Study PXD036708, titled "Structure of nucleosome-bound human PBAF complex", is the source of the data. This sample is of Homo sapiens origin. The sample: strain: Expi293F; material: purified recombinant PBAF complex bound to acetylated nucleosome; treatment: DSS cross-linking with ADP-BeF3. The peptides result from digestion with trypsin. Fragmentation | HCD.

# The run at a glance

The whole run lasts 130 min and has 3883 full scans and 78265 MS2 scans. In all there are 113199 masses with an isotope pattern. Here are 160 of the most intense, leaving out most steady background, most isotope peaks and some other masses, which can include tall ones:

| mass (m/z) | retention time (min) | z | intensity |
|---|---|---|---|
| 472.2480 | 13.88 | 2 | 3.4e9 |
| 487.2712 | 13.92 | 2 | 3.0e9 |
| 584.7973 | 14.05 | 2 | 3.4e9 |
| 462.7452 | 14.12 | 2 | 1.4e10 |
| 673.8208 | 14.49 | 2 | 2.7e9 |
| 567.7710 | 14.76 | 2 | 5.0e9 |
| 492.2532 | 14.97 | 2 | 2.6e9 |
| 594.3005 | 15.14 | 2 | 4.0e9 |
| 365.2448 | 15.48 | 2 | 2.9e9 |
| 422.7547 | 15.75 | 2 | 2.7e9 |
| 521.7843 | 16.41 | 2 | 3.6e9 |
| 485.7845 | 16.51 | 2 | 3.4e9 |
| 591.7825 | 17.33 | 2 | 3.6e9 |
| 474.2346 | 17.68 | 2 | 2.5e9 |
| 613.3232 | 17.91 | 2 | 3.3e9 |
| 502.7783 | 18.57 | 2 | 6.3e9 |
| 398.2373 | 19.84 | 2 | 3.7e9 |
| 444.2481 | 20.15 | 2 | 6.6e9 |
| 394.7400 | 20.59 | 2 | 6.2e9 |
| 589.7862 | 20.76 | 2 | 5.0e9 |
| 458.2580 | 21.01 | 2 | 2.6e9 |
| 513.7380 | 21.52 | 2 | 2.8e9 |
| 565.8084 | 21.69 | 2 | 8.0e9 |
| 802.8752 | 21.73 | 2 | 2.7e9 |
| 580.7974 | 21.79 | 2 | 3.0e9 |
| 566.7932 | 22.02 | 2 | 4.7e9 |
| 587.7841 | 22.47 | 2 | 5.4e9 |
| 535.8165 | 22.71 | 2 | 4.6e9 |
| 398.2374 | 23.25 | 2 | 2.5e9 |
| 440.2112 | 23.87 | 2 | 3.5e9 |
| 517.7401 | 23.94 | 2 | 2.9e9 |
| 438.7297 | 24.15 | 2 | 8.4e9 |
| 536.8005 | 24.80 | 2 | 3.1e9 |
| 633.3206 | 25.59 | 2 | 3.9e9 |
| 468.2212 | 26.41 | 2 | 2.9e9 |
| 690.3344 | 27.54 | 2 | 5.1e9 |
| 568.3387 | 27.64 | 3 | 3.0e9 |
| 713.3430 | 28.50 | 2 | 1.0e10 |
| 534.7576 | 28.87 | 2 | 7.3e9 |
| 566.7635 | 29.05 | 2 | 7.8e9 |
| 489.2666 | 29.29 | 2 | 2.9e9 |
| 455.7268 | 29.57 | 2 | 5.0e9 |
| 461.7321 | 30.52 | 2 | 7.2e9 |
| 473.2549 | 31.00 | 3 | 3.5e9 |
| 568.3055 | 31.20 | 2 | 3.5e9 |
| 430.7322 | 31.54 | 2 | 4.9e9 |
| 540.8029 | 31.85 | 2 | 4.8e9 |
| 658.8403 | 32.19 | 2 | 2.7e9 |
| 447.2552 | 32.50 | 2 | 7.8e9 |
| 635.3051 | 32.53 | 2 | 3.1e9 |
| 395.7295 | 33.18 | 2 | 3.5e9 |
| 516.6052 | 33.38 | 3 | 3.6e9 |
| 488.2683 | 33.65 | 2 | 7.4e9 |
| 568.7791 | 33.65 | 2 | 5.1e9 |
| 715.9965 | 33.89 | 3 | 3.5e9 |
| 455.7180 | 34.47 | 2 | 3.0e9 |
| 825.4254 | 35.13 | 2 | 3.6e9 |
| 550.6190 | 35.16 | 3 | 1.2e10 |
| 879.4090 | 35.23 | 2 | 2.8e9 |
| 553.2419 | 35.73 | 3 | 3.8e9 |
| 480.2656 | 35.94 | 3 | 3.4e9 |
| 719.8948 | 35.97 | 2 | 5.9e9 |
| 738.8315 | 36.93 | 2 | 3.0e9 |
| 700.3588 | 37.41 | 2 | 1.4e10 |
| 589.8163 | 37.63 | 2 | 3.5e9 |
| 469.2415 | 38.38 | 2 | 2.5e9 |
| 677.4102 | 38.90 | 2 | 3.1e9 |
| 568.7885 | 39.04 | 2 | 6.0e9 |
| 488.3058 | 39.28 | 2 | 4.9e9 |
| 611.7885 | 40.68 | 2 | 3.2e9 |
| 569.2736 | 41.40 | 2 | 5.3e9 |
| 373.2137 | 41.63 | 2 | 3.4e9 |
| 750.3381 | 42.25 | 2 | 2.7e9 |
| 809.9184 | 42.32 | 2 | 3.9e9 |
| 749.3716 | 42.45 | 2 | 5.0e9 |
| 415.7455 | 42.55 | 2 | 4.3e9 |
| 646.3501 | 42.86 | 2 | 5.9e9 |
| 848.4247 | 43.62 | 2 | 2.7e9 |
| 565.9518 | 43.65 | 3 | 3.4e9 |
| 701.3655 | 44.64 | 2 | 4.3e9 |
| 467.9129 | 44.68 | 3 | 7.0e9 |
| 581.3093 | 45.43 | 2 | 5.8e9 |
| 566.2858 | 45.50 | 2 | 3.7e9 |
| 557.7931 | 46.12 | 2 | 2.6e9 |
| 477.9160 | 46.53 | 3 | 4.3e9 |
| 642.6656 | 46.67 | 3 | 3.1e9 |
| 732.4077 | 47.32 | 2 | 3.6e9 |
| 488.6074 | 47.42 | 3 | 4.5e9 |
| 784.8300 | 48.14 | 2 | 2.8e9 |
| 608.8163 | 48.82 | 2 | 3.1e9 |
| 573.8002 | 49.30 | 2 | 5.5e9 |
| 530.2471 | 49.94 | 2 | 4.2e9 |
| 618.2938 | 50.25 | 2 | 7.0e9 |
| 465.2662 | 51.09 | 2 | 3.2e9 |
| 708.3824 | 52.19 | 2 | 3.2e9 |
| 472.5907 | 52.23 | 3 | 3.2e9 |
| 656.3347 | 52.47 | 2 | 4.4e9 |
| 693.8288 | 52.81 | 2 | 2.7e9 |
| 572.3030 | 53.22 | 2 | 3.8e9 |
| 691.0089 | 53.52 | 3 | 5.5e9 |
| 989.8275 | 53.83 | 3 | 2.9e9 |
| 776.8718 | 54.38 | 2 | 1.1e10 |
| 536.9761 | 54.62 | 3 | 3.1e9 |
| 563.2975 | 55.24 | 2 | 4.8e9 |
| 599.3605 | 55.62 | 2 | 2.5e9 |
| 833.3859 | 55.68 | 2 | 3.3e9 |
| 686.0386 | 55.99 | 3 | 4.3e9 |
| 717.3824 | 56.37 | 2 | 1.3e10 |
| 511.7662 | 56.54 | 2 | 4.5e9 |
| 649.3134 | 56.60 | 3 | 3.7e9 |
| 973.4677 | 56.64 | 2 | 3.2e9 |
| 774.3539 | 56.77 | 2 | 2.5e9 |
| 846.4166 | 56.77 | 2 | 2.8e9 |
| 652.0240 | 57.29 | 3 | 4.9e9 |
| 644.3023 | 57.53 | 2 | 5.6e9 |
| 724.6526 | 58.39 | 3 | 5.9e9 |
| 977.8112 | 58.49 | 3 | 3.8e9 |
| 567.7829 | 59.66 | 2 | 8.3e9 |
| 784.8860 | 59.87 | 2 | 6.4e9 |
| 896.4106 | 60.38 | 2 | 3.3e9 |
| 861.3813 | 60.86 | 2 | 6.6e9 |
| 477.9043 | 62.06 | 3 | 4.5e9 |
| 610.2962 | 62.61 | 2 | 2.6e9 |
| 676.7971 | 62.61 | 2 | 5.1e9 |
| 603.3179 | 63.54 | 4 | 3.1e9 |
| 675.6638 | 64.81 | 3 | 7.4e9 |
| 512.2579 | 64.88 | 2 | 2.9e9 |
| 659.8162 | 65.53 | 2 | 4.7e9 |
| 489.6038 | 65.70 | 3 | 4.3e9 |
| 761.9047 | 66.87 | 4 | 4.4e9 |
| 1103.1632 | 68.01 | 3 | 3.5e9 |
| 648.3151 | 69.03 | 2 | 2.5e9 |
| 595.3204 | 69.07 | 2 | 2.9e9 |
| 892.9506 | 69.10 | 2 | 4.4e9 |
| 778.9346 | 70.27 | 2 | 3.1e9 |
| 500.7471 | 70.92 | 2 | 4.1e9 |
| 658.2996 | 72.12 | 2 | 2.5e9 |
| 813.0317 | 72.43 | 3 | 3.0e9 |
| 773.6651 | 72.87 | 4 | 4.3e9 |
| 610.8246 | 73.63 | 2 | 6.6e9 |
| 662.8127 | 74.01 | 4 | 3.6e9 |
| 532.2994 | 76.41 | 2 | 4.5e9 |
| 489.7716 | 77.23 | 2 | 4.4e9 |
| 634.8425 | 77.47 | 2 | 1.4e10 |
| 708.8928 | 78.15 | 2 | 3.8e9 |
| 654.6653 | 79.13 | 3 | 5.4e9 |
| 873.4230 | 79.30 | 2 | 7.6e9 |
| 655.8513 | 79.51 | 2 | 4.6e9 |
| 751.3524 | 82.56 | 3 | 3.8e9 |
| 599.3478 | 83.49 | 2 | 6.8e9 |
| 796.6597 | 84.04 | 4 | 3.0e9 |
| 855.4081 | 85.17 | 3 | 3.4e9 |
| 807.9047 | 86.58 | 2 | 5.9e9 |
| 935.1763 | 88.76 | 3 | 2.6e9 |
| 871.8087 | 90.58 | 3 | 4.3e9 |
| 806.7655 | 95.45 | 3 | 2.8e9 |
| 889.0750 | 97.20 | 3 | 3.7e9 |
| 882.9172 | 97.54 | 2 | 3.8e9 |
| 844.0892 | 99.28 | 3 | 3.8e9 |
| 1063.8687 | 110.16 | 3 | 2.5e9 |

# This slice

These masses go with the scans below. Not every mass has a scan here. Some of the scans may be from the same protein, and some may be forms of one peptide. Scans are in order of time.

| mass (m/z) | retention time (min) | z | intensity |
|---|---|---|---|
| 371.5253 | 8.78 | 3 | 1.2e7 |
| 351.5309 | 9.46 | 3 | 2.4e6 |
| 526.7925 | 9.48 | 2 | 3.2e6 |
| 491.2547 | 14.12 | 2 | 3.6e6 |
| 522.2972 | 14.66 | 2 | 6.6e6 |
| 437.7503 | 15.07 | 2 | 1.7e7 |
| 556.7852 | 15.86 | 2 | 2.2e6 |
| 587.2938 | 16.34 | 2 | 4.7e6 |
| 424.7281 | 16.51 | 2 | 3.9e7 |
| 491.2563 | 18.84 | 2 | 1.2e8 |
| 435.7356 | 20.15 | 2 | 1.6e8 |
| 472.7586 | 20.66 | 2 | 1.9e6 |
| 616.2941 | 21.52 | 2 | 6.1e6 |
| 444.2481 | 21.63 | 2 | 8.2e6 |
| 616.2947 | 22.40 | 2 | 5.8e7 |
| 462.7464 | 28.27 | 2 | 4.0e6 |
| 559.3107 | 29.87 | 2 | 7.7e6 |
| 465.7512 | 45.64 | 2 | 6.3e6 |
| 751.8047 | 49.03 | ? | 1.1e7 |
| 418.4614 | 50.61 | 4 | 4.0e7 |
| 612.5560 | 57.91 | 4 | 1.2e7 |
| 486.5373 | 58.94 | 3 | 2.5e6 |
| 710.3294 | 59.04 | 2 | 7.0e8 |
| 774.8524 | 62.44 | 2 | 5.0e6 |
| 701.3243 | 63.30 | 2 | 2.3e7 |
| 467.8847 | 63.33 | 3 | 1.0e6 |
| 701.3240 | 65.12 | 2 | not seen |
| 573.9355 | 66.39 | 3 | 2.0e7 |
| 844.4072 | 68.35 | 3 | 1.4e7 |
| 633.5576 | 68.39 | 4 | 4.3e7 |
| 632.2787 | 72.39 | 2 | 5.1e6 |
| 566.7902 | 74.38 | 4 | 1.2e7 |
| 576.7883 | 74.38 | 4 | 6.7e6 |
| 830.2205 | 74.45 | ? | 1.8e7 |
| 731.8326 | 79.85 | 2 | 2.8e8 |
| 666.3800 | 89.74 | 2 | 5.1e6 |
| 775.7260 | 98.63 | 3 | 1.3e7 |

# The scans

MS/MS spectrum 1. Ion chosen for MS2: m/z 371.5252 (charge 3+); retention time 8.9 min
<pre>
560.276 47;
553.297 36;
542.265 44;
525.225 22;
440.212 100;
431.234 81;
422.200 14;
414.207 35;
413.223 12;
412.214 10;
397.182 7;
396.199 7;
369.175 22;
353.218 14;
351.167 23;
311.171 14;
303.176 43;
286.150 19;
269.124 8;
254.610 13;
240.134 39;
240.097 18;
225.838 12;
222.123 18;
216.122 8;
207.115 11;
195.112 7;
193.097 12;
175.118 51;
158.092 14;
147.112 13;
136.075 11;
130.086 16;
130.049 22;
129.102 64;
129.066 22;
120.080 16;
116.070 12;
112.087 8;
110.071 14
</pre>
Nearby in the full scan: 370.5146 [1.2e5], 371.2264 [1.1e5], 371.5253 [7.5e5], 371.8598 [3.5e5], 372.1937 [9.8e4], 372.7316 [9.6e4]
Annotation:
- 440.21: b4
- 431.23: y3
- 175.12: y1
- 560.28: y4
- 542.27: y4-H2O
- 303.18: y2
- 240.13: b2
- 553.30: b5
- 414.21: y3-NH3
- 351.17: b3-H2O
- 369.18: b3
- 286.15: y2-NH3
- 222.12: b2-H2O
- 422.20: b4-H2O
- 158.09: y1-NH3
- 413.22: y3-H2O
- 412.21: a4
- 216.12: y3++
- 112.09: R-NH3 immonium
Call: E[Dehydrated]KEALEQQR 60%; alternatively EKE[Dehydrated]ALEQQR 30%
The doubt is over which residue is modified.
Source protein: SWI/SNF complex subunit SMARCC1 (SMARCC1, Q92922)

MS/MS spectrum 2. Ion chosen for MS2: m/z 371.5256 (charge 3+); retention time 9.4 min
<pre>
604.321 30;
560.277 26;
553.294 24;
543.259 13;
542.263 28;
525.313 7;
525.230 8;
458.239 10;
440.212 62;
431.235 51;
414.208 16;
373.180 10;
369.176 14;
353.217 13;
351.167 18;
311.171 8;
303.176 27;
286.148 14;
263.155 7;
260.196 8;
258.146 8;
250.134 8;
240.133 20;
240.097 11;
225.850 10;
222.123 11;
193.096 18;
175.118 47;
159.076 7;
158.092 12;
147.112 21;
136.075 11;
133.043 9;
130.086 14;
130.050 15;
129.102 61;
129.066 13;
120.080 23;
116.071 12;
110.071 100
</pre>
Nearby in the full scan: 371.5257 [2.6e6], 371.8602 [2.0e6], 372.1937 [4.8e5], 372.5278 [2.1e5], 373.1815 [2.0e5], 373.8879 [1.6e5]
Annotation:
- 440.21: b4
- 431.24: y3
- 175.12: y1
- 542.26: y4-H2O
- 303.18: y2
- 560.28: y4
- 553.29: b5
- 240.13: b2
- 351.17: b3-H2O
- 414.21: y3-NH3
- 286.15: y2-NH3
- 369.18: b3
- 158.09: y1-NH3
- 222.12: b2-H2O
Call: E[Dehydrated]KEALEQQR 50%; alternatively EKE[Dehydrated]ALEQQR 40%
The doubt is over which residue is modified.
Source protein: SWI/SNF complex subunit SMARCC1 (SMARCC1, Q92922)

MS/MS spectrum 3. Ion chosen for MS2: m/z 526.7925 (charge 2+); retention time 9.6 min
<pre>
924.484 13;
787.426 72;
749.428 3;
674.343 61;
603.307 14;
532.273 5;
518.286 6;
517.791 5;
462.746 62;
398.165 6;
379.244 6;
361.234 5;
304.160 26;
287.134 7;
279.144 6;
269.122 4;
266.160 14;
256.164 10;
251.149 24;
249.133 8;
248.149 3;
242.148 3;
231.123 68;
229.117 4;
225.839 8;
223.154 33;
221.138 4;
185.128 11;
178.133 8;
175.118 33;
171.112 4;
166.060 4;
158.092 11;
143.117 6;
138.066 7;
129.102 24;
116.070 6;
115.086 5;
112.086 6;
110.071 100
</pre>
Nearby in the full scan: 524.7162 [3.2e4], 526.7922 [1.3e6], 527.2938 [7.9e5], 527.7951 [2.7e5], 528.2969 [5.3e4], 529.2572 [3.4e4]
Annotation:
- 110.07: H immonium
- 787.43: y7
- 462.75: y8++
- 674.34: y6
- 175.12: y1
- 223.15: internal HL-CO
- 304.16: y2
- 251.15: internal HL
- 603.31: y5
- 266.16: b2
- 924.48: y8
- 185.13: internal LA
- 158.09: y1-NH3
- 256.16: internal LAA
- 249.13: b2-NH3
- 287.13: y2-NH3
- 143.12: internal AV-CO
- 379.24: b3
- 112.09: R-NH3 immonium
- 518.29: parent-NH3++
- 361.23: b3-H2O
- 517.79: parent-H2O++
- 532.27: y4
- 171.11: internal AV
- 229.12: internal VE
- 242.15: internal AAV
- 248.15: b2-H2O
- 749.43: b7
Call: KHLAAVEER 99%
Source protein: SWI/SNF complex subunit SMARCC1 (SMARCC1, Q92922) (or a close relative)

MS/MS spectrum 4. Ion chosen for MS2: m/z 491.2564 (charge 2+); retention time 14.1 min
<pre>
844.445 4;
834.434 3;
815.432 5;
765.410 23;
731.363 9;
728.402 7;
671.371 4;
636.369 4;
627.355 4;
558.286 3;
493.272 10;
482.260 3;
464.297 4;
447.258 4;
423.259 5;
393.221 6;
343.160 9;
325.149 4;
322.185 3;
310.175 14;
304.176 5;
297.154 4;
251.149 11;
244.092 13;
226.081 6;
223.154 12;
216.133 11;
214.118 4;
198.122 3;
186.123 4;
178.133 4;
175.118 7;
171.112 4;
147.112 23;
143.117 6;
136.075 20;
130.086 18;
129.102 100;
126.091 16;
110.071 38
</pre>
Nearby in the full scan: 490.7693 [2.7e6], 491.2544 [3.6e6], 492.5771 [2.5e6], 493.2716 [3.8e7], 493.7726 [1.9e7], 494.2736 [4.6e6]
Annotation:
- 110.07: H immonium
- 223.15: a2
- 251.15: b2
- 731.36: y6
- 175.12: y1
- 393.22: b4
- 304.18: b3-H2O
- 844.45: y7
- 322.19: b3
Call: HLAAVEE[Carbamidomethyl]R 40%; alternatively HLAAVE[Carbamidomethyl]ER 35%; alternatively another sequence or form 25%
The doubt is over which residue is modified.
Source protein: SWI/SNF complex subunit SMARCC1 (SMARCC1, Q92922) (or a close relative), if the peptide is right

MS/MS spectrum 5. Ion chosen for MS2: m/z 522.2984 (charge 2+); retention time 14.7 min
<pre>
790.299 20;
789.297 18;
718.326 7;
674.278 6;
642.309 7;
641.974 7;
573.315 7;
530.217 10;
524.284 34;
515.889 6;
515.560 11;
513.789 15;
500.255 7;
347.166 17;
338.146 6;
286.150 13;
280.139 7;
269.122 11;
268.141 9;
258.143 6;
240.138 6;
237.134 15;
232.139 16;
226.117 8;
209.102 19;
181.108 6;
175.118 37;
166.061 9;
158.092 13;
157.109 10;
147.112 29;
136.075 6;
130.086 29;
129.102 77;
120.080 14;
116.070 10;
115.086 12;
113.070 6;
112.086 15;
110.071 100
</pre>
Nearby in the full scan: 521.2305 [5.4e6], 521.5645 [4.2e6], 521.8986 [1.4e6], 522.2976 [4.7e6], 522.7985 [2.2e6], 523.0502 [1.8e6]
Annotation:
- 175.12: y1
- 112.09: R-NH3 immonium
- 513.79: parent-NH3++
- 158.09: y1-NH3
- 286.15: y2-H2O
- 157.11: y1-H2O
- 268.14: b2-NH3
Call: RQQLLTER 55%; alternatively another sequence or form 45%
Source protein: SWI/SNF complex subunit SMARCC1 (SMARCC1, Q92922), if the peptide is right

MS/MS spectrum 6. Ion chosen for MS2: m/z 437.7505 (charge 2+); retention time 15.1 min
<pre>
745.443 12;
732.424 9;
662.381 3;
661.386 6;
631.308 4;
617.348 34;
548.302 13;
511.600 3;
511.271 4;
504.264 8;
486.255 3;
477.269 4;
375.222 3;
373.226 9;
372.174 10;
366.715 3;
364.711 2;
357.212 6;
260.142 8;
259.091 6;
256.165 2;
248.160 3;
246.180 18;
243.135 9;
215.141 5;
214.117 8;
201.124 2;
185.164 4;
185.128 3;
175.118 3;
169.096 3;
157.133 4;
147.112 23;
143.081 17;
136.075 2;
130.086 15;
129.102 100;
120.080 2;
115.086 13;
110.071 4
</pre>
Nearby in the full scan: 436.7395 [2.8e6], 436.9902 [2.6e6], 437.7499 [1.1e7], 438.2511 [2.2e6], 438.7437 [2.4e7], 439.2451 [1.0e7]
Annotation:
- 129.10: y1-H2O
- 147.11: y1
- 143.08: b2
- 130.09: y1-NH3
- 548.30: y6
- 115.09: a2
- 732.42: y8
- 214.12: b3
- 661.39: y7
- 477.27: y5
- 248.16: y2
- 366.72: y8++
- 256.17: internal AAL
Call: AAALASAATK 99%
Source protein: SWI/SNF complex subunit SMARCC1 (SMARCC1, Q92922)

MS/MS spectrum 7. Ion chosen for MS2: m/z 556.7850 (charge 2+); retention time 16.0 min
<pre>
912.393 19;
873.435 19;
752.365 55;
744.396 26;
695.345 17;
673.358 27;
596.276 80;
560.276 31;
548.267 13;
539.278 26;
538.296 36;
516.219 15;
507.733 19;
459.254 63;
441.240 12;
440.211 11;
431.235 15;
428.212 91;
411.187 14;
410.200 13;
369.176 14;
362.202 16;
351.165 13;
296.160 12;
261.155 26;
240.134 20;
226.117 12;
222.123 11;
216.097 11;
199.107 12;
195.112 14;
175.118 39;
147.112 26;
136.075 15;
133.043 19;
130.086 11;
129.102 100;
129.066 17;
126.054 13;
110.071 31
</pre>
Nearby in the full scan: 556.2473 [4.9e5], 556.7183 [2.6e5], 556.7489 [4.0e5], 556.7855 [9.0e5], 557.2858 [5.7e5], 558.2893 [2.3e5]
Annotation:
- 428.21: y7-H2O++
- 175.12: y1
- 560.28: y4
- 673.36: y5
- 744.40: y6
- 240.13: b2
- 873.44: y7
- 431.24: y3
- 369.18: b3
- 548.27: parent-NH3++
- 351.17: b3-H2O
- 222.12: b2-H2O
- 440.21: b4
Call: [Glu->pyro-Glu]-EKEALEQQR 60%; alternatively another sequence or form 40%
Source protein: SWI/SNF complex subunit SMARCC1 (SMARCC1, Q92922), if the peptide is right

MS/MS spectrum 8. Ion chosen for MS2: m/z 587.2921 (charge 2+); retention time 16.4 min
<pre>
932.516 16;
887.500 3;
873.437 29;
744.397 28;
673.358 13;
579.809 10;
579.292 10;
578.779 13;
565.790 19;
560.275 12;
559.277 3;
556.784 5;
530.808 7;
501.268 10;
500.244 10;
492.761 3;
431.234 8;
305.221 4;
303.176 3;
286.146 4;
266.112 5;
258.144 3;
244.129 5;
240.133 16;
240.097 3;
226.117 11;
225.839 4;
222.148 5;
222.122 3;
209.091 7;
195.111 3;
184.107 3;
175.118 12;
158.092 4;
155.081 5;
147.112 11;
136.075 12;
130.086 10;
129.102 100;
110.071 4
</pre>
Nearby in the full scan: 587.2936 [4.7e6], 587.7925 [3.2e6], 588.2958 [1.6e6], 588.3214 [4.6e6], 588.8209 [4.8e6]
Annotation:
- 873.44: y7
- 744.40: y6
- 578.78: parent-NH3++
- 673.36: y5
- 560.28: y4
- 175.12: y1
- 501.27: y8++
- 500.24: b8++
- 431.23: y3
- 158.09: y1-NH3
- 286.15: y2-NH3
- 303.18: y2
- 492.76: y8-NH3++
Call: [Carbamyl]-EKEALEQQR 85%; alternatively another sequence or form 15%
Source protein: SWI/SNF complex subunit SMARCC1 (SMARCC1, Q92922)

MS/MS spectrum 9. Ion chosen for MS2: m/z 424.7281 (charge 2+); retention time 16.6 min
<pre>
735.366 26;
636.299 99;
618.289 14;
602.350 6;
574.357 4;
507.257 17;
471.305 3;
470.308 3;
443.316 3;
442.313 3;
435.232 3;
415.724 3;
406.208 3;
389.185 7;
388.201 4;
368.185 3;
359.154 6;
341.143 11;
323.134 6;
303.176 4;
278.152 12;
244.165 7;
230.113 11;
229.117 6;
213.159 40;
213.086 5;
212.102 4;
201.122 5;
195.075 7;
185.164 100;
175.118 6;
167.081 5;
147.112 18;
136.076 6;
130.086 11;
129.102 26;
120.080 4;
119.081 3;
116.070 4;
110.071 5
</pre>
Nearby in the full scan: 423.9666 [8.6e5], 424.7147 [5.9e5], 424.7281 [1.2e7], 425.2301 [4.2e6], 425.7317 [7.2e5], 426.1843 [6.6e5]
Annotation:
- 185.16: a2
- 636.30: y5
- 213.16: b2
- 735.37: y6
- 129.10: y1-H2O
- 147.11: y1
- 507.26: y4
- 618.29: y5-H2O
- 278.15: y2
- 341.14: internal ETQ-H2O
- 130.09: y1-NH3
- 230.11: internal TQ
- 389.19: y3-NH3
- 359.15: internal ETQ
- 229.12: internal VE
- 201.12: internal VE-CO
- 388.20: y3-H2O
- 212.10: internal TQ-H2O
- 415.72: parent-H2O++
- 406.21: y3
- 368.19: y6++
Call: LVETQMK 99%
Source protein: SWI/SNF complex subunit SMARCC1 (SMARCC1, Q92922) (or a close relative)

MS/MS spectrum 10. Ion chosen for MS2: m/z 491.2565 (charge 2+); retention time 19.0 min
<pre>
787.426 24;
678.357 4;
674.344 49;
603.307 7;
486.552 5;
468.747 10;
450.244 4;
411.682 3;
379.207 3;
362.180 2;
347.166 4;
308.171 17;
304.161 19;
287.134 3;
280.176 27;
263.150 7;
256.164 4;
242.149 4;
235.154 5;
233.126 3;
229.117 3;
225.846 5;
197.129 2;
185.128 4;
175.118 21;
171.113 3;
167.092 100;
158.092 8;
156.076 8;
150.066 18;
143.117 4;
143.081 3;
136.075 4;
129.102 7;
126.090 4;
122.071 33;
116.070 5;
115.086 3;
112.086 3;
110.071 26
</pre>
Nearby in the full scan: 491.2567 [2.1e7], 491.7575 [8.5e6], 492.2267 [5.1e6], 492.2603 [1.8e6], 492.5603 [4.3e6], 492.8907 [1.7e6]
Relative to scan 3, this peptide measures about 71.07 Da lighter. The peaks in common include scan 3's y1, y2, y5, y6 and y7. Shifted by that mass: scan 3's b3 to 308.17 (b2 here), b7 to 678.36 (b6 here).
Annotation:
- 167.09: a1
- 674.34: y6
- 280.18: a2
- 110.07: H immonium
- 787.43: y7
- 175.12: y1
- 304.16: y2
- 308.17: b2
- 158.09: y1-NH3
- 603.31: y5
- 185.13: internal LA
- 678.36: b6
- 256.16: internal LAA
- 242.15: internal AAV
- 143.12: internal AV-CO
- 450.24: b4
- 379.21: b3
- 112.09: R-NH3 immonium
- 171.11: internal AV
- 287.13: y2-NH3
- 143.08: internal AA
- 115.09: internal AA-CO
- 229.12: internal VE
Call: H[Carbamidomethyl]LAAVEER 55%; alternatively [Carbamidomethyl]-HLAAVEER 35%
The doubt is over which residue is modified.
Source protein: SWI/SNF complex subunit SMARCC1 (SMARCC1, Q92922) (or a close relative)

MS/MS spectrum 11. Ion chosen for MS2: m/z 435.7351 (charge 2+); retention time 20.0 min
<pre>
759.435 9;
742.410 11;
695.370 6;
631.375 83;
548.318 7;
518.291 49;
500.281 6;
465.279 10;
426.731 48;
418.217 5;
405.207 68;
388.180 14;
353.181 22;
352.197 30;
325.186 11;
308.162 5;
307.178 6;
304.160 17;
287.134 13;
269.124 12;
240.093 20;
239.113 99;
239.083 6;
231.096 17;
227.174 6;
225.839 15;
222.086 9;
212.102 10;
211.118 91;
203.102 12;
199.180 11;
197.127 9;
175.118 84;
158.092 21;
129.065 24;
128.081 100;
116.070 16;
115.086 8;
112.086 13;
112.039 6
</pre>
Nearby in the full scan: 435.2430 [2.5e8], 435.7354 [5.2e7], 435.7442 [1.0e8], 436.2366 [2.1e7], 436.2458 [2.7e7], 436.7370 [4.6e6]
Annotation:
- 175.12: y1
- 631.38: y5
- 405.21: y3
- 518.29: y4
- 426.73: parent-H2O++
- 353.18: b3
- 158.09: y1-NH3
- 304.16: y2
- 231.10: internal TE
- 388.18: y3-NH3
- 287.13: y2-NH3
- 112.09: R-NH3 immonium
- 203.10: internal TE-CO
- 742.41: y6-NH3
- 199.18: internal LL-CO
- 325.19: a3
- 212.10: a2
- 222.09: b2-H2O
- 759.44: y6
- 227.17: internal LL
- 500.28: y4-H2O
Call: Q[Ammonia-loss]QLLTER 60%; alternatively QQ[Ammonia-loss]LLTER 15%; alternatively another sequence or form 25%
The doubt is over which residue is modified.
Source protein: SWI/SNF complex subunit SMARCC1 (SMARCC1, Q92922), if the peptide is right

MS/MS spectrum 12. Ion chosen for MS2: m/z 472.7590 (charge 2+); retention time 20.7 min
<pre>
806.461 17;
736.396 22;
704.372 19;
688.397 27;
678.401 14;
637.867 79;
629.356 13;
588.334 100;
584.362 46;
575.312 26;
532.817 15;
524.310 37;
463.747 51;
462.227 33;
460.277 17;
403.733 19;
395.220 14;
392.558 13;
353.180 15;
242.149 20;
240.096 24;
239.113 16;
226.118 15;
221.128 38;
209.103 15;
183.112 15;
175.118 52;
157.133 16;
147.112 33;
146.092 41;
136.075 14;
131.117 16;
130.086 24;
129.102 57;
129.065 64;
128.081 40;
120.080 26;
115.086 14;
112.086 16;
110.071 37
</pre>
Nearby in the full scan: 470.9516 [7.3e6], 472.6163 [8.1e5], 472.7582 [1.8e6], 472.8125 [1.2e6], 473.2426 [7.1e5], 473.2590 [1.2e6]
Annotation:
- 175.12: y1
- 462.23: y3
- 688.40: y5
- 575.31: y4
- 240.10: b2-NH3
- 112.09: R-NH3 immonium
- 239.11: b2-H2O
- 353.18: b3-NH3
Call: QQLLTE[Carbamidomethyl]R 75%; alternatively another sequence or form 25%
Source protein: SWI/SNF complex subunit SMARCC1 (SMARCC1, Q92922), if the peptide is right

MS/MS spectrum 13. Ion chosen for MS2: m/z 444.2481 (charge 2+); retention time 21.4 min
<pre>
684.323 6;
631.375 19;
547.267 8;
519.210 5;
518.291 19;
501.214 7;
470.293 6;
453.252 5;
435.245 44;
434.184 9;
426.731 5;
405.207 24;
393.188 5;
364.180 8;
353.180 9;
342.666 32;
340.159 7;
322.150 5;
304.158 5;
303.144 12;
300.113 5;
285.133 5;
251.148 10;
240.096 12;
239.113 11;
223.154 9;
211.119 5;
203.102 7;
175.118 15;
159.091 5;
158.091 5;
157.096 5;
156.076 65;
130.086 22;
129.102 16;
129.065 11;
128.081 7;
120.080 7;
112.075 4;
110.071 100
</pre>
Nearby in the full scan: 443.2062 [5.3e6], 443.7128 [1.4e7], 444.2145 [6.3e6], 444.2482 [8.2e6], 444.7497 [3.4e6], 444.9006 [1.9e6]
Annotation:
- 435.25: parent-H2O++
- 405.21: y3
- 518.29: y4
- 631.38: y5
- 175.12: y1
- 240.10: b2-NH3
- 239.11: b2-H2O
- 353.18: b3-NH3
- 304.16: y2
- 158.09: y1-NH3
Call: QQLLTER 99%
Source protein: SWI/SNF complex subunit SMARCC1 (SMARCC1, Q92922)

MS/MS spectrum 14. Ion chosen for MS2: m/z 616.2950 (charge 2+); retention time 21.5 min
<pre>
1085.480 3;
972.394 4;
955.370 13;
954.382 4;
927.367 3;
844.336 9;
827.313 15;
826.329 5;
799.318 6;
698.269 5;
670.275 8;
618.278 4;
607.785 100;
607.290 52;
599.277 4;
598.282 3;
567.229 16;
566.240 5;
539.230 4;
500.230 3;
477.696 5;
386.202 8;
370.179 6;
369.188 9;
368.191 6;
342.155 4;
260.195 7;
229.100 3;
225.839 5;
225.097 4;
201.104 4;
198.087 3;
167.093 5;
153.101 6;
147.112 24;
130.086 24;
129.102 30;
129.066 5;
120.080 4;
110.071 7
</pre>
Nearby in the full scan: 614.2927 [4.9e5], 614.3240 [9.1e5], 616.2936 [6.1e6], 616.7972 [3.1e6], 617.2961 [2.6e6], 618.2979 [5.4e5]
Annotation:
- 607.79: parent-NH3++
- 607.29: parent-H2O++
- 129.10: y1-H2O
- 147.11: y1
- 130.09: y1-NH3
- 567.23: b4-NH3
- 827.31: b6-NH3
- 955.37: b7-NH3
- 844.34: b6
- 110.07: H immonium
- 260.20: y2
- 477.70: b7-H2O++
- 826.33: b6-H2O
- 698.27: b5-NH3
- 566.24: b4-H2O
- 342.16: internal FH[Carbamidomethyl]
- 120.08: F immonium
- 954.38: b7-H2O
- 972.39: b7
- 225.10: b2-H2O
- 1085.48: b8
Call: QNFH[Carbamidomethyl]MEQLK 35%; alternatively another sequence or form 65%
Source protein: SWI/SNF complex subunit SMARCC1 (SMARCC1, Q92922), if the peptide is right

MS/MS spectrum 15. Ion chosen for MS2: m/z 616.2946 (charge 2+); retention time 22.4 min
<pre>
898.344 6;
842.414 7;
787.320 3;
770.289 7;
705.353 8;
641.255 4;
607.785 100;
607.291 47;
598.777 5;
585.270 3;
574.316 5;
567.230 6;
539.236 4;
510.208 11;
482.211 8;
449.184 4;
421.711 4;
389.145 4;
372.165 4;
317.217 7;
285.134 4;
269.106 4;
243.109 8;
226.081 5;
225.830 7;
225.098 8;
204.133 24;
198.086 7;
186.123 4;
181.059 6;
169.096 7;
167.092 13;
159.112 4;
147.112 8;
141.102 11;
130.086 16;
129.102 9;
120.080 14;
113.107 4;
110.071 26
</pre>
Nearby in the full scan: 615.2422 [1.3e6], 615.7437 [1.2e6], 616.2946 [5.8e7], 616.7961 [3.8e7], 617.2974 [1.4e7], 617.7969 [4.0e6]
Annotation: nothing assigned
Call: no confident match

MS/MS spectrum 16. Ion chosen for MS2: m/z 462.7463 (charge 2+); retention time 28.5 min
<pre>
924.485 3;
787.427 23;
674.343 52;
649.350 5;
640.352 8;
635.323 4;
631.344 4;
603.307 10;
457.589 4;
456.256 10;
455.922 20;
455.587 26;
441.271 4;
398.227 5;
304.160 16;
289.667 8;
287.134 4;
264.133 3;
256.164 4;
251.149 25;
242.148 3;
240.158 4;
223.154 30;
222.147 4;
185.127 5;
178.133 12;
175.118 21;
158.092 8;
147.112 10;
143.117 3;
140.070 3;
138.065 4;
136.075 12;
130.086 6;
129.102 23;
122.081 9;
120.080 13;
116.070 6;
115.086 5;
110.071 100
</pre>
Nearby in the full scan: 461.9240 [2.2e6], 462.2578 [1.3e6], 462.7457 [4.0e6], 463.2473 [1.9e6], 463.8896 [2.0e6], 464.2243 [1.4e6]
Relative to scan 3, this peptide measures about 128.09 Da lighter. Recurring here: that scan's y1, y2, y5, y6 and y7. Shifted by that mass: that scan's b3 to 251.15 (b2 here).
Annotation:
- 110.07: H immonium
- 674.34: y6
- 223.15: a2
- 251.15: b2
- 787.43: y7
- 175.12: y1
- 304.16: y2
- 603.31: y5
- 158.09: y1-NH3
- 185.13: internal LA
- 287.13: y2-NH3
- 256.16: internal LAA
- 924.49: parent
- 242.15: internal AAV
Call: HLAAVEER 99%
Source protein: SWI/SNF complex subunit SMARCC1 (SMARCC1, Q92922) (or a close relative)

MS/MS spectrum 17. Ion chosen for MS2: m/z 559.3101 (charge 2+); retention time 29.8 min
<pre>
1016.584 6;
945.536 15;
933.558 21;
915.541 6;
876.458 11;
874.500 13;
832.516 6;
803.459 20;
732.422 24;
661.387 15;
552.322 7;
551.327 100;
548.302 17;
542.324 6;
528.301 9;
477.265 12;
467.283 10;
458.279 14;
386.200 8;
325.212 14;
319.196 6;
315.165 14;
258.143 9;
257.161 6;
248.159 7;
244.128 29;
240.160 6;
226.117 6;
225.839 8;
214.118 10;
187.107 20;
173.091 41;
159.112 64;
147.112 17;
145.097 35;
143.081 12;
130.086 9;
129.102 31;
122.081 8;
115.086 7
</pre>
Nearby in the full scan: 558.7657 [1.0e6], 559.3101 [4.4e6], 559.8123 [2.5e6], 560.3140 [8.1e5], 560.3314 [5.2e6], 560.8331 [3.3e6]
Relative to scan 6, the neutral mass is about 243.12 Da heavier. Recurring here: that scan's y1, y2, y5, y6, y7 and y8. Shifted by that mass: that scan's b2 to 386.20 (b5 here).
Annotation:
- 173.09: b2
- 145.10: a2
- 129.10: y1-H2O
- 244.13: b3
- 732.42: y8
- 803.46: y9
- 147.11: y1
- 548.30: y6
- 661.39: y7
- 945.54: y11
- 315.17: b4
- 874.50: y10
- 477.27: y5
- 143.08: internal AA
- 214.12: internal AAA
- 130.09: y1-NH3
- 386.20: b5
- 115.09: internal AA-CO
- 248.16: y2
- 226.12: b3-H2O
- 319.20: y3
Call: TAAAAALASAATK 99%
Source protein: SWI/SNF complex subunit SMARCC1 (SMARCC1, Q92922)

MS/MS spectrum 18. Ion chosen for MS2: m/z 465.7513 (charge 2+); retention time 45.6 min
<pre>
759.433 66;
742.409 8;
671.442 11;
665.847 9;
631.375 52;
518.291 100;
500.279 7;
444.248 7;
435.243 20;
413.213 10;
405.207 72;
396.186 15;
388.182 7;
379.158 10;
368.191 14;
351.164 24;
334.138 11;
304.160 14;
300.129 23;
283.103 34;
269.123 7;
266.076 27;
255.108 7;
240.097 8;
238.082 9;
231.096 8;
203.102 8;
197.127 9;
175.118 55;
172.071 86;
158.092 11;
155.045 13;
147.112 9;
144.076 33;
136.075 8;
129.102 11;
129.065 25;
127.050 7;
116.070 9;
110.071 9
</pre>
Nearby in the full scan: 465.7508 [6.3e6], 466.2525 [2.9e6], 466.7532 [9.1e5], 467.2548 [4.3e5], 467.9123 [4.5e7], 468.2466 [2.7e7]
Relative to scan 13, the neutral mass is about 43.01 Da heavier. Recurring here: scan 13's y1, y2, y3, y4 and y5.
Annotation:
- 518.29: y4
- 172.07: b1
- 405.21: y3
- 759.43: y6
- 175.12: y1
- 631.38: y5
- 283.10: b2-NH3
- 144.08: a1
- 300.13: b2
- 396.19: b3-NH3
- 304.16: y2
- 158.09: y1-NH3
- 413.21: b3
- 742.41: y6-NH3
- 231.10: internal TE
- 203.10: internal TE-CO
- 500.28: y4-H2O
- 388.18: y3-NH3
Call: [Carbamyl]-QQLLTER 85%; alternatively another sequence or form 15%
Source protein: SWI/SNF complex subunit SMARCC1 (SMARCC1, Q92922)

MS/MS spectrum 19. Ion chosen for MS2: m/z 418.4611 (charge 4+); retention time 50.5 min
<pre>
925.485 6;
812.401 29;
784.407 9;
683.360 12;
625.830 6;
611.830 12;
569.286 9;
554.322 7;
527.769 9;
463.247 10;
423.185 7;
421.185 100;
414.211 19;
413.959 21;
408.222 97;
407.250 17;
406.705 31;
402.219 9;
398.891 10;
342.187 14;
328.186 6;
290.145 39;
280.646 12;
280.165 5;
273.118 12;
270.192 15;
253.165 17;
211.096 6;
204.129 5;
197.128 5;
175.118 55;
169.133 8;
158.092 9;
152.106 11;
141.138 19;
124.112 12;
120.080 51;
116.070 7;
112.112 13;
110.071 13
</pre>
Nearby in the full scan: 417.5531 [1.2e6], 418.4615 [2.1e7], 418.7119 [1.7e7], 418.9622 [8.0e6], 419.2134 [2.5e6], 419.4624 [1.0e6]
Annotation:
- 421.19: y3
- 175.12: y1
- 120.08: F immonium
- 290.15: y2
- 406.71: b6++
- 812.40: b6
- 413.96: parent-H2O++++
- 414.21: parent-H2O++++ iso1
- 253.17: b2-NH3
- 407.25: b3
- 270.19: b2
- 342.19: b5++
- 110.07: H immonium
- 683.36: b5
- 273.12: y2-NH3
- 463.25: b7++
- 158.09: y1-NH3
- 569.29: b9++
- 784.41: a6
- 527.77: b8++
- 169.13: internal T[Dehydrated]I-CO
- 554.32: b4
- 925.49: b7
- 211.10: y3++
- 625.83: b10++
- 204.13: b3++
- 197.13: internal T[Dehydrated]I
Call: LRHFEELET[Dehydrated]IMDR 80%; alternatively LRHFEELE[Dehydrated]TIMDR 5%
The doubt is over which residue is modified.
Source protein: SWI/SNF complex subunit SMARCC1 (SMARCC1, Q92922) (or a close relative)

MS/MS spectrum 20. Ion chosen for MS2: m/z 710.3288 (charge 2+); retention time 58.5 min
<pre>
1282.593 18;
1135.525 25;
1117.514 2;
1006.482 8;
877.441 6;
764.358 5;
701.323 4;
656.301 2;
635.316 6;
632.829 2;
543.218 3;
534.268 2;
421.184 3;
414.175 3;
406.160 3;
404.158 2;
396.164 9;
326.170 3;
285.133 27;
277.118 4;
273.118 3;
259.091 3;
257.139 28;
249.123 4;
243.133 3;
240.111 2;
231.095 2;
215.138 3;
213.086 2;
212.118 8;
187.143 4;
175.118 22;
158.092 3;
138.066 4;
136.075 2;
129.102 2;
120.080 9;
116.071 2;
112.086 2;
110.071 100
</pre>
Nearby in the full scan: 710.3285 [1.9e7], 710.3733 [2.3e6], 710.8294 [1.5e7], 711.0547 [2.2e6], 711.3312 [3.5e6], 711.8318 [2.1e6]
Annotation:
- 110.07: H immonium
- 257.14: a2
- 285.13: b2
- 1135.53: y9
- 175.12: y1
- 1282.59: y10
- 396.16: b3-H2O
- 120.08: F immonium
- 1006.48: y8
- 877.44: y7
- 635.32: y5
- 764.36: y6
- 187.14: internal TI-CO
- 277.12: internal FE
- 701.32: parent-H2O++
- 249.12: internal FE-CO
- 215.14: internal TI
- 406.16: internal FEE
- 243.13: internal EL
- 158.09: y1-NH3
- 273.12: y2-NH3
- 543.22: b4
- 259.09: internal EE
- 414.18: b3
- 421.18: y3
- 1117.51: y9-H2O
- 404.16: y3-NH3
- 534.27: y4
- 112.09: R-NH3 immonium
- 231.10: internal ET
- 213.09: internal ET-H2O
- 656.30: b5
Call: HFEELETIMDR 99%
Source protein: SWI/SNF complex subunit SMARCC1 (SMARCC1, Q92922) (or a close relative)

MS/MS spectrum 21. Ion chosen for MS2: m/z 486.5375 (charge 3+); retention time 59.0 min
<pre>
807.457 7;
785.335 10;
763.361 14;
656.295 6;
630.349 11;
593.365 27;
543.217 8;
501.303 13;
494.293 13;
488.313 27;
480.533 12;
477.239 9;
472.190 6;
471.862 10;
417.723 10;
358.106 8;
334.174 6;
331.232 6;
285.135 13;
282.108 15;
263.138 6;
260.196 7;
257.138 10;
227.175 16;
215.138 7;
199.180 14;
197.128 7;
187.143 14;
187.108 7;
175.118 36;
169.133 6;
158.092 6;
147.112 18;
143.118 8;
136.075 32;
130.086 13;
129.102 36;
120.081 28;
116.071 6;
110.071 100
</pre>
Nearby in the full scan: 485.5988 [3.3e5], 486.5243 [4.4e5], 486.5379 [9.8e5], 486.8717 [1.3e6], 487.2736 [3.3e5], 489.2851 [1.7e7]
Annotation:
- 110.07: H immonium
- 175.12: y1
- 120.08: F immonium
- 285.14: b2
- 480.53: parent-H2O+++
- 257.14: a2
- 543.22: b4
- 158.09: y1-NH3
- 656.30: b5
Call: HFEELETIMDR with a calcium ion in place of two protons (+37.947 Da) (unlocalised) 40%; alternatively another sequence or form 60%
Source protein: SWI/SNF complex subunit SMARCC1 (SMARCC1, Q92922) (or a close relative), if the peptide is right

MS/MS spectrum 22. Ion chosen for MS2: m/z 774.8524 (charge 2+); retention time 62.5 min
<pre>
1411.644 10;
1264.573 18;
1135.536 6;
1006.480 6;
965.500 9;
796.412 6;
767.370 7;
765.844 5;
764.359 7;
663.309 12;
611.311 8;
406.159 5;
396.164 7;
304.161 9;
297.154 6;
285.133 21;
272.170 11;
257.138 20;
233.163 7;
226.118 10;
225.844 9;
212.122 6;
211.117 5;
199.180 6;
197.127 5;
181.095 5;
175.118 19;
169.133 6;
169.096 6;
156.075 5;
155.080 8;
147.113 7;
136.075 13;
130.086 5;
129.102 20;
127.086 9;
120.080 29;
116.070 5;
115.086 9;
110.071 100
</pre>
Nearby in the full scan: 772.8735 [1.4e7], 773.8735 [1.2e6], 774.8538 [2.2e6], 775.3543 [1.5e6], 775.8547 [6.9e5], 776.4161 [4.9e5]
Against scan 20, the neutral mass is about 129.05 Da heavier. Shared peaks include that scan's b2. Moved by the same mass: that scan's y1 to 304.16 (y2 here), y4 to 663.31 (y5 here), y5 to 764.36 (y6 here), y7 to 1006.48 (y8 here), y8 to 1135.54 (y9 here).
Annotation:
- 110.07: H immonium
- 120.08: F immonium
- 285.13: b2
- 257.14: a2
- 1264.57: y10
- 663.31: y5
- 1411.64: y11
- 304.16: y2
- 764.36: y6
- 396.16: b3-H2O
- 1006.48: y8
- 1135.54: y9
- 765.84: parent-H2O++
- 406.16: internal FEE
Call: HFEELETIMDRE 99%
Source protein: SWI/SNF complex subunit SMARCC1 (SMARCC1, Q92922) (or a close relative)

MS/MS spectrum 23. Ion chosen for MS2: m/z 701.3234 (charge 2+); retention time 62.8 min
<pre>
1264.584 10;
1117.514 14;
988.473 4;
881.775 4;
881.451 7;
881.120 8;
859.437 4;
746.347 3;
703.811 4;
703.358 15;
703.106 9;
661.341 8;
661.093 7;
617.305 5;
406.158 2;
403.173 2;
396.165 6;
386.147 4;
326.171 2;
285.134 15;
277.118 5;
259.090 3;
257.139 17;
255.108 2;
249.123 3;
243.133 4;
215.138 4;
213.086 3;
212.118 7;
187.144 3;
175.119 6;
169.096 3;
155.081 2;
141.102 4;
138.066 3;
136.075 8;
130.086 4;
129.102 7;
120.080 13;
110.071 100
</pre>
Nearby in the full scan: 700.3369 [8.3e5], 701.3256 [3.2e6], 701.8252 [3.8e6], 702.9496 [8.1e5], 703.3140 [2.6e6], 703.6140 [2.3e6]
Relative to scan 20, the neutral mass is about 18.01 Da lighter. The peaks in common include scan 20's b2 and y1. Moved by the same mass: that scan's y3 to 403.17, y5 to 617.31, y6 to 746.35, y7 to 859.44, y8 to 988.47.
Annotation:
- 110.07: H immonium
- 257.14: a2
- 285.13: b2
- 1117.51: y9
- 120.08: F immonium
- 1264.58: y10
- 175.12: y1
- 396.17: b3-H2O
- 617.31: y5
- 277.12: internal FE
- 859.44: y7
- 988.47: y8
- 386.15: y3-NH3
- 215.14: internal TI
- 243.13: internal EL
- 249.12: internal FE-CO
- 259.09: internal EE
- 746.35: y6
- 187.14: internal TI-CO
- 403.17: y3
- 255.11: y2-NH3
- 406.16: internal FEE
Call: HFEELETIMD[Dehydrated]R 90%
Source protein: SWI/SNF complex subunit SMARCC1 (SMARCC1, Q92922) (or a close relative)

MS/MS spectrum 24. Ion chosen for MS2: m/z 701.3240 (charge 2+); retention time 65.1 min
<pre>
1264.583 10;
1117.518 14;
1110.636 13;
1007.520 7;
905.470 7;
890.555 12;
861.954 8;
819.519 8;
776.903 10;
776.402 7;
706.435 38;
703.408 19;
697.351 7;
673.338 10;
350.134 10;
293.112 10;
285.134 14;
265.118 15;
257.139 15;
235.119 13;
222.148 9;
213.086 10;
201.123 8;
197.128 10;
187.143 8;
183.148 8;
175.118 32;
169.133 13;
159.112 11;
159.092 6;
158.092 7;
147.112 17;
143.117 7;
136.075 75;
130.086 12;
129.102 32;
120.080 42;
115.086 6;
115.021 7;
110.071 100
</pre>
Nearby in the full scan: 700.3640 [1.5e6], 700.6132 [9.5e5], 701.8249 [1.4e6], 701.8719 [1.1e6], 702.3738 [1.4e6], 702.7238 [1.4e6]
Annotation:
- 110.07: H immonium
- 120.08: F immonium
- 175.12: y1
- 257.14: a2
- 285.13: b2
- 1117.52: y9
- 1264.58: y10
- 158.09: y1-NH3
Call: HFEELETIMD[Dehydrated]R 10%; alternatively HFEELET[Dehydrated]IMDR 10%; alternatively HFE[Dehydrated]ELETIMDR 5%; alternatively HFEE[Dehydrated]LETIMDR 5%; alternatively another sequence or form 70%
The doubt is over which residue is modified.
Source protein: SWI/SNF complex subunit SMARCC1 (SMARCC1, Q92922) (or a close relative), if the peptide is right

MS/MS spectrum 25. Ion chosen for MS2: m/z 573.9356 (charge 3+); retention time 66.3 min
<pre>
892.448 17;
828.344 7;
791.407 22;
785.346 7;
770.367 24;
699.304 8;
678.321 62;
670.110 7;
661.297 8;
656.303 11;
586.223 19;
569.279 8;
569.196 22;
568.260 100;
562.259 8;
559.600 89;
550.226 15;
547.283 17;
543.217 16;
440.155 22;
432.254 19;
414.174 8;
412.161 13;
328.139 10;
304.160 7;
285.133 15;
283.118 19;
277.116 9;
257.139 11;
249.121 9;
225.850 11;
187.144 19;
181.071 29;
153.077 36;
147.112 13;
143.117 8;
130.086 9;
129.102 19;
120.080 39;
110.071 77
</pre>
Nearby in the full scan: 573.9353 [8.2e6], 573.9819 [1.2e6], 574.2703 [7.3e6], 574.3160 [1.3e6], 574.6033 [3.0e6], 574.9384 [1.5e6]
Annotation:
- 568.26: parent-NH3+++
- 110.07: H immonium
- 678.32: y5
- 120.08: F immonium
- 153.08: a1
- 181.07: b1
- 770.37: y12++
- 791.41: y6
- 586.22: b4
- 432.25: y3
- 129.10: y1-H2O
- 547.28: y4
- 892.45: y7
- 147.11: y1
- 328.14: b2
- 249.12: internal FE-CO
- 277.12: internal FE
- 130.09: y1-NH3
- 661.30: y5-NH3
- 699.30: b5
- 828.34: b6
Call: [Carbamyl]-HFEELETIMDREK 85%; alternatively another sequence or form 15%
Source protein: SWI/SNF complex subunit SMARCC1 (SMARCC1, Q92922)

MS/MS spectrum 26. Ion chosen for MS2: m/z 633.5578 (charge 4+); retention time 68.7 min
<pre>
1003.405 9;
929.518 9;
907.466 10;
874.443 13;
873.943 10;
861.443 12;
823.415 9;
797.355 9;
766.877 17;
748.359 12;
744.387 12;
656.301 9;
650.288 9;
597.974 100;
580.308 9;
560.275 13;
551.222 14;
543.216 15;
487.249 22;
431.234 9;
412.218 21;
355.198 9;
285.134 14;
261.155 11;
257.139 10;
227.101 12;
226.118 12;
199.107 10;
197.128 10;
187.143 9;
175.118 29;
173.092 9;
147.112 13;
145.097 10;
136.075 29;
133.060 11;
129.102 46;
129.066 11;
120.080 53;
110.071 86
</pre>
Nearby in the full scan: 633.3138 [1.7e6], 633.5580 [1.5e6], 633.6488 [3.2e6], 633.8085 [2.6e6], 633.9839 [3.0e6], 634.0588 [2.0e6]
Against scan 20, the neutral mass is about 1111.56 Da heavier. Recurring here: that scan's b2, b4, b5 and y1.
Annotation:
- 110.07: H immonium
- 120.08: F immonium
- 175.12: y1
- 766.88: y12++
- 543.22: b4
- 285.13: b2
- 560.28: y4
- 874.44: y14++ iso1
- 744.39: y6
- 257.14: a2
- 873.94: y14++
- 656.30: b5
- 431.23: y3
- 823.42: y13++
Call: HFEELETIMDREKEALEQQR 99%
Source protein: SWI/SNF complex subunit SMARCC1 (SMARCC1, Q92922)

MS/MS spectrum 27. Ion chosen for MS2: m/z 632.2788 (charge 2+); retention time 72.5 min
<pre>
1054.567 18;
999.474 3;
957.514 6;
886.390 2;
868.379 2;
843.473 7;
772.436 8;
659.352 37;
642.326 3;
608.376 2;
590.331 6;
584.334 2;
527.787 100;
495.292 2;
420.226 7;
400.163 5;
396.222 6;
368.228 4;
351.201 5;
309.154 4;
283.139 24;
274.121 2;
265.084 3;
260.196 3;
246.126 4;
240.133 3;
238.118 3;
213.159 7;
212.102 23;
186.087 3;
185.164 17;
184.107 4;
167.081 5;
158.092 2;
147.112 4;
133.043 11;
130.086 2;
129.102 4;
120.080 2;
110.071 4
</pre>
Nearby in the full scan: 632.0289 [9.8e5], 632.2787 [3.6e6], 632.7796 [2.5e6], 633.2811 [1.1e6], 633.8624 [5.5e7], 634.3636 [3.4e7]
Annotation:
- 110.07: H immonium
- 265.08: y2
- 999.47: b8
- 868.38: b7-H2O
- 886.39: b7
- 120.08: F immonium
Call: HFEELETIMD 35%; alternatively another sequence or form 65%
Source protein: SWI/SNF complex subunit SMARCC1 (SMARCC1, Q92922) (or a close relative), if the peptide is right

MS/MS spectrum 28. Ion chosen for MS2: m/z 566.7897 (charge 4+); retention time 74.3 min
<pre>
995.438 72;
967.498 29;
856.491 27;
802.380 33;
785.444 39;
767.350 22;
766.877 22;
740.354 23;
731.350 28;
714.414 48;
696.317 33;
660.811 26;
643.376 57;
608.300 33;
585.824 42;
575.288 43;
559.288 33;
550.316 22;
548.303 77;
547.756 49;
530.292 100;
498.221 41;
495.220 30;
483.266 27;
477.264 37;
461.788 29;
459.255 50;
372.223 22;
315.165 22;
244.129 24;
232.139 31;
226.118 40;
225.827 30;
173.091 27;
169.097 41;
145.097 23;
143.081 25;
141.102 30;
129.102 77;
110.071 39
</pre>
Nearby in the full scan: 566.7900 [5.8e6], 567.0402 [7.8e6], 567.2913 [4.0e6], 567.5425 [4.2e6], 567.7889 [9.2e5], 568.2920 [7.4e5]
Annotation:
- 530.29: y6
- 129.10: y1-H2O
- 995.44: b9
- 643.38: y7
- 459.26: y5
- 547.76: b10++
- 714.41: y8
- 585.82: y14++
- 498.22: b9++
- 226.12: internal AAT[Dehydrated]
- 110.07: H immonium
- 785.44: y9
- 696.32: b14-NH3++
- 802.38: b17-H2O++
- 608.30: b5
- 495.22: b4
- 731.35: b15-H2O++
- 856.49: y10
- 173.09: internal AT
- 660.81: b13-NH3++
- 143.08: internal AA
- 244.13: internal ATA
- 145.10: internal AT-CO
- 740.35: b15++
- 315.17: internal ATAA
- 550.32: y13++
- 766.88: b16-H2O++
- 767.35: b16-NH3++
- 372.22: y4
Call: VEHEISEGNVATAAAAALASAAT[Dehydrated]K 35%; alternatively another sequence or form 65%
Source protein: SWI/SNF complex subunit SMARCC1 (SMARCC1, Q92922), if the peptide is right

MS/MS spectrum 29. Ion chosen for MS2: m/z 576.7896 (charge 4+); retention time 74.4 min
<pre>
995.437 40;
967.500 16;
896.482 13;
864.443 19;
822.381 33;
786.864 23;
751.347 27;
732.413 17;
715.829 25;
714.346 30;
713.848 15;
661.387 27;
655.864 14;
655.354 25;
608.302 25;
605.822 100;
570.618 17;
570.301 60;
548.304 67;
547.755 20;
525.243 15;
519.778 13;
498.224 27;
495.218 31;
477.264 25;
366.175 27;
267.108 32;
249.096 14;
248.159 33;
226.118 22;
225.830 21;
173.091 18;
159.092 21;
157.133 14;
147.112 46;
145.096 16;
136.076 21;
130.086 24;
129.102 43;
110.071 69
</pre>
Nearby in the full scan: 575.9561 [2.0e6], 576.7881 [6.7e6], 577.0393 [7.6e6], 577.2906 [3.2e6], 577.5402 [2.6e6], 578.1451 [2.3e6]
Annotation: nothing assigned
Call: none found

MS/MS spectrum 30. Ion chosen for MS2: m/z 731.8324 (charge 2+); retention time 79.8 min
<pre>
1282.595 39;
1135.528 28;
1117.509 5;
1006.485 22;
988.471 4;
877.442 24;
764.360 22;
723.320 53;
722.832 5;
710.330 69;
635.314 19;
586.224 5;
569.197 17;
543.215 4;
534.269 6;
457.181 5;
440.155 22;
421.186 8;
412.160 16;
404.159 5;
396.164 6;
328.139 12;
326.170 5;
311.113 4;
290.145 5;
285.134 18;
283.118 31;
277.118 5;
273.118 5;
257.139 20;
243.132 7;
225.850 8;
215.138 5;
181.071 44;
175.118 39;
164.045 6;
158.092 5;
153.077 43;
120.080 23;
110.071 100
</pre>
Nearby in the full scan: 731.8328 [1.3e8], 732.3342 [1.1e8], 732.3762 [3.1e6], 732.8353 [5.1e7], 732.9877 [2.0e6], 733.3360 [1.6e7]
Against scan 20, this peptide measures about 43.01 Da heavier. Recurring here: that scan's y3, y4, y5, y6, y7, y8, y9 and y10. Moved by the same mass: scan 20's b2 to 328.14, b3 to 457.18, b4 to 586.22.
Annotation:
- 110.07: H immonium
- 723.32: parent-NH3++
- 181.07: b1
- 153.08: a1
- 175.12: y1
- 1282.60: y10
- 1135.53: y9
- 877.44: y7
- 120.08: F immonium
- 1006.49: y8
- 764.36: y6
- 635.31: y5
- 328.14: b2
- 421.19: y3
- 243.13: internal EL
- 534.27: y4
- 404.16: y3-NH3
- 273.12: y2-NH3
- 586.22: b4
- 1117.51: y9-H2O
- 722.83: parent-H2O++
- 290.15: y2
- 457.18: b3
- 215.14: internal TI
- 277.12: internal FE
- 158.09: y1-NH3
- 988.47: y8-H2O
Call: [Carbamyl]-HFEELETIMDR 90%
Source protein: SWI/SNF complex subunit SMARCC1 (SMARCC1, Q92922) (or a close relative)

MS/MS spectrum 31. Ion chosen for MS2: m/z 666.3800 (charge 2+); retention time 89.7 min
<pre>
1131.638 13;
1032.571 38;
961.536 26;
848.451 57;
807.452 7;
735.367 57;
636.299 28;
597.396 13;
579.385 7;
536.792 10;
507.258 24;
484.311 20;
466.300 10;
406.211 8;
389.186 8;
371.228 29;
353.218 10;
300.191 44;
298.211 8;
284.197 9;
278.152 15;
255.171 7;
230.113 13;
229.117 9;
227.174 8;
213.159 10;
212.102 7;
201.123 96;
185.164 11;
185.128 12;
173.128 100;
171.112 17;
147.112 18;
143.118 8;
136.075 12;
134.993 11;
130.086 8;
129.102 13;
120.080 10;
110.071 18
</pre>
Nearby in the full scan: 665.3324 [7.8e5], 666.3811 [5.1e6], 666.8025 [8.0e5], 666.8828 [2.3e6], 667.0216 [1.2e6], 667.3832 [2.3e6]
Against scan 9, the neutral mass is about 483.30 Da heavier. Shared peaks include that scan's y1, y2, y3, y4, y5 and y6.
Annotation:
- 173.13: a2
- 201.12: b2
- 735.37: y6
- 848.45: y7
- 300.19: b3
- 1032.57: y9
- 371.23: b4
- 636.30: y5
- 961.54: y8
- 507.26: y4
- 484.31: b5
- 147.11: y1
- 171.11: internal VA
- 278.15: y2
- 1131.64: y10
- 129.10: y1-H2O
- 230.11: internal TQ
- 597.40: b6
- 185.13: internal AL
- 185.16: internal LV-CO
- 213.16: internal LV
- 353.22: b4-H2O
- 466.30: b5-H2O
- 229.12: internal VE
- 284.20: internal LVA
- 130.09: y1-NH3
- 143.12: internal VA-CO
- 389.19: y3-NH3
- 406.21: y3
- 227.17: internal LL
- 298.21: internal ALL
- 579.39: b6-H2O
- 212.10: internal TQ-H2O
Call: SLVALLVETQMK 99%
Source protein: SWI/SNF complex subunit SMARCC1 (SMARCC1, Q92922) (or a close relative)

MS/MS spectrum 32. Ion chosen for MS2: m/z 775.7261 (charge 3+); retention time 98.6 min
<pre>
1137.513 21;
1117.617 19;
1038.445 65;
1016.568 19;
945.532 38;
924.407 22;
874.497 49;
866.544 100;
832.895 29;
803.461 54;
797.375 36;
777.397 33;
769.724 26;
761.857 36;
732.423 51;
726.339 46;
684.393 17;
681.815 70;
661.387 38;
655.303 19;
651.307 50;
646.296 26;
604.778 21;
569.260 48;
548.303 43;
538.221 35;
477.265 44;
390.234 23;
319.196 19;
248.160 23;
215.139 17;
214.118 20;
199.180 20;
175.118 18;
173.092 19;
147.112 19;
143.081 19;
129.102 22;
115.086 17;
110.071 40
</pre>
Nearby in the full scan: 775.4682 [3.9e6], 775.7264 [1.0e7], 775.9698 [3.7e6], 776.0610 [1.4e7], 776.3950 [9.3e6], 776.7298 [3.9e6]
Annotation: nothing assigned
Call: no reliable match

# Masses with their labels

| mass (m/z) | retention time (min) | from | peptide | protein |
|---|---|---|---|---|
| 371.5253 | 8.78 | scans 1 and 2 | E[Dehydrated]KEALEQQR (site uncertain) | SMARCC1 |
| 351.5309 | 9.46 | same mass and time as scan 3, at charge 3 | KHLAAVEER | SMARCC1 (or a close relative) |
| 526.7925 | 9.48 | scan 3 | KHLAAVEER | SMARCC1 (or a close relative) |
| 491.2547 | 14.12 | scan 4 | HLAAVEE[Carbamidomethyl]R (only a guess) | SMARCC1 (or a close relative), if the peptide is right |
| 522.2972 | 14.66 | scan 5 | RQQLLTER (uncertain) | SMARCC1, if the peptide is right |
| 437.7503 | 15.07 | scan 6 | AAALASAATK | SMARCC1 |
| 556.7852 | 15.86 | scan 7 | [Glu->pyro-Glu]-EKEALEQQR (uncertain) | SMARCC1, if the peptide is right |
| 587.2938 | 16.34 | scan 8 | [Carbamyl]-EKEALEQQR | SMARCC1 |
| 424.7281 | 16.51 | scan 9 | LVETQMK | SMARCC1 (or a close relative) |
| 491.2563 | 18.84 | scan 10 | H[Carbamidomethyl]LAAVEER (site uncertain) | SMARCC1 (or a close relative) |
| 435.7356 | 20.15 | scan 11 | Q[Ammonia-loss]QLLTER (uncertain) | SMARCC1, if the peptide is right |
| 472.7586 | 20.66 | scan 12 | QQLLTE[Carbamidomethyl]R (uncertain) | SMARCC1, if the peptide is right |
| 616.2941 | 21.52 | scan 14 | QNFH[Carbamidomethyl]MEQLK (only a guess) | SMARCC1, if the peptide is right |
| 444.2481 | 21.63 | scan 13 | QQLLTER | SMARCC1 |
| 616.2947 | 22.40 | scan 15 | unlabelled | - |
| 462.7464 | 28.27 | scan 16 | HLAAVEER | SMARCC1 (or a close relative) |
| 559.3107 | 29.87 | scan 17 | TAAAAALASAATK | SMARCC1 |
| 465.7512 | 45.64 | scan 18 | [Carbamyl]-QQLLTER | SMARCC1 |
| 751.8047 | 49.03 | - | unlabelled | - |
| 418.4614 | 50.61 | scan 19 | LRHFEELET[Dehydrated]IMDR (site uncertain) | SMARCC1 (or a close relative) |
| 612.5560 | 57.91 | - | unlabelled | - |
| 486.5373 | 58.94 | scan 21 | HFEELETIMDR and a calcium ion in place of two protons (+37.947 Da), position not fixed by the fragments (only a guess) | SMARCC1 (or a close relative), if the peptide is right |
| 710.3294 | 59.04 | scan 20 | HFEELETIMDR | SMARCC1 (or a close relative) |
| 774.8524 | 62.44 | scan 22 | HFEELETIMDRE | SMARCC1 (or a close relative) |
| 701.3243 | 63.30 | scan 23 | HFEELETIMD[Dehydrated]R | SMARCC1 (or a close relative) |
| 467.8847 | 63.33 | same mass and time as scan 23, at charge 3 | HFEELETIMD[Dehydrated]R | SMARCC1 (or a close relative) |
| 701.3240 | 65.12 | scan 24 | HFEELETIMD[Dehydrated]R (only a guess) | SMARCC1 (or a close relative), if the peptide is right |
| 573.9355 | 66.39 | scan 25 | [Carbamyl]-HFEELETIMDREK | SMARCC1 |
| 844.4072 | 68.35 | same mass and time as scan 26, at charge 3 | HFEELETIMDREKEALEQQR | SMARCC1 |
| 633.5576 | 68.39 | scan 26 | HFEELETIMDREKEALEQQR | SMARCC1 |
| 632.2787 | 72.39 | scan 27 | HFEELETIMD (only a guess) | SMARCC1 (or a close relative), if the peptide is right |
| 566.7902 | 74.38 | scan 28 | VEHEISEGNVATAAAAALASAAT[Dehydrated]K (only a guess) | SMARCC1, if the peptide is right |
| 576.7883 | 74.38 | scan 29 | unlabelled | - |
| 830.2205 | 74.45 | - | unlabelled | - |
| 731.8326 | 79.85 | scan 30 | [Carbamyl]-HFEELETIMDR | SMARCC1 (or a close relative) |
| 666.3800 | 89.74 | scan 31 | SLVALLVETQMK | SMARCC1 (or a close relative) |
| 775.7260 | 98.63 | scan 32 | unlabelled | - |

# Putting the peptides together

- Scans 1, 2, 3, 6, 8, 9, 10, 13, 16, 17, 18, 19, 20, 22, 23, 25, 26, 30 and 31: 13 peptides of SWI/SNF complex subunit SMARCC1 (SMARCC1, Q92922). These scans cover residues 868-880, 882-890, 894-905 and 911-939 of its 1105 residues. 7 of the peptides could also come from a close relative. Scans 4, 5, 7, 11, 12, 14, 21, 24, 27 and 28 may belong here too.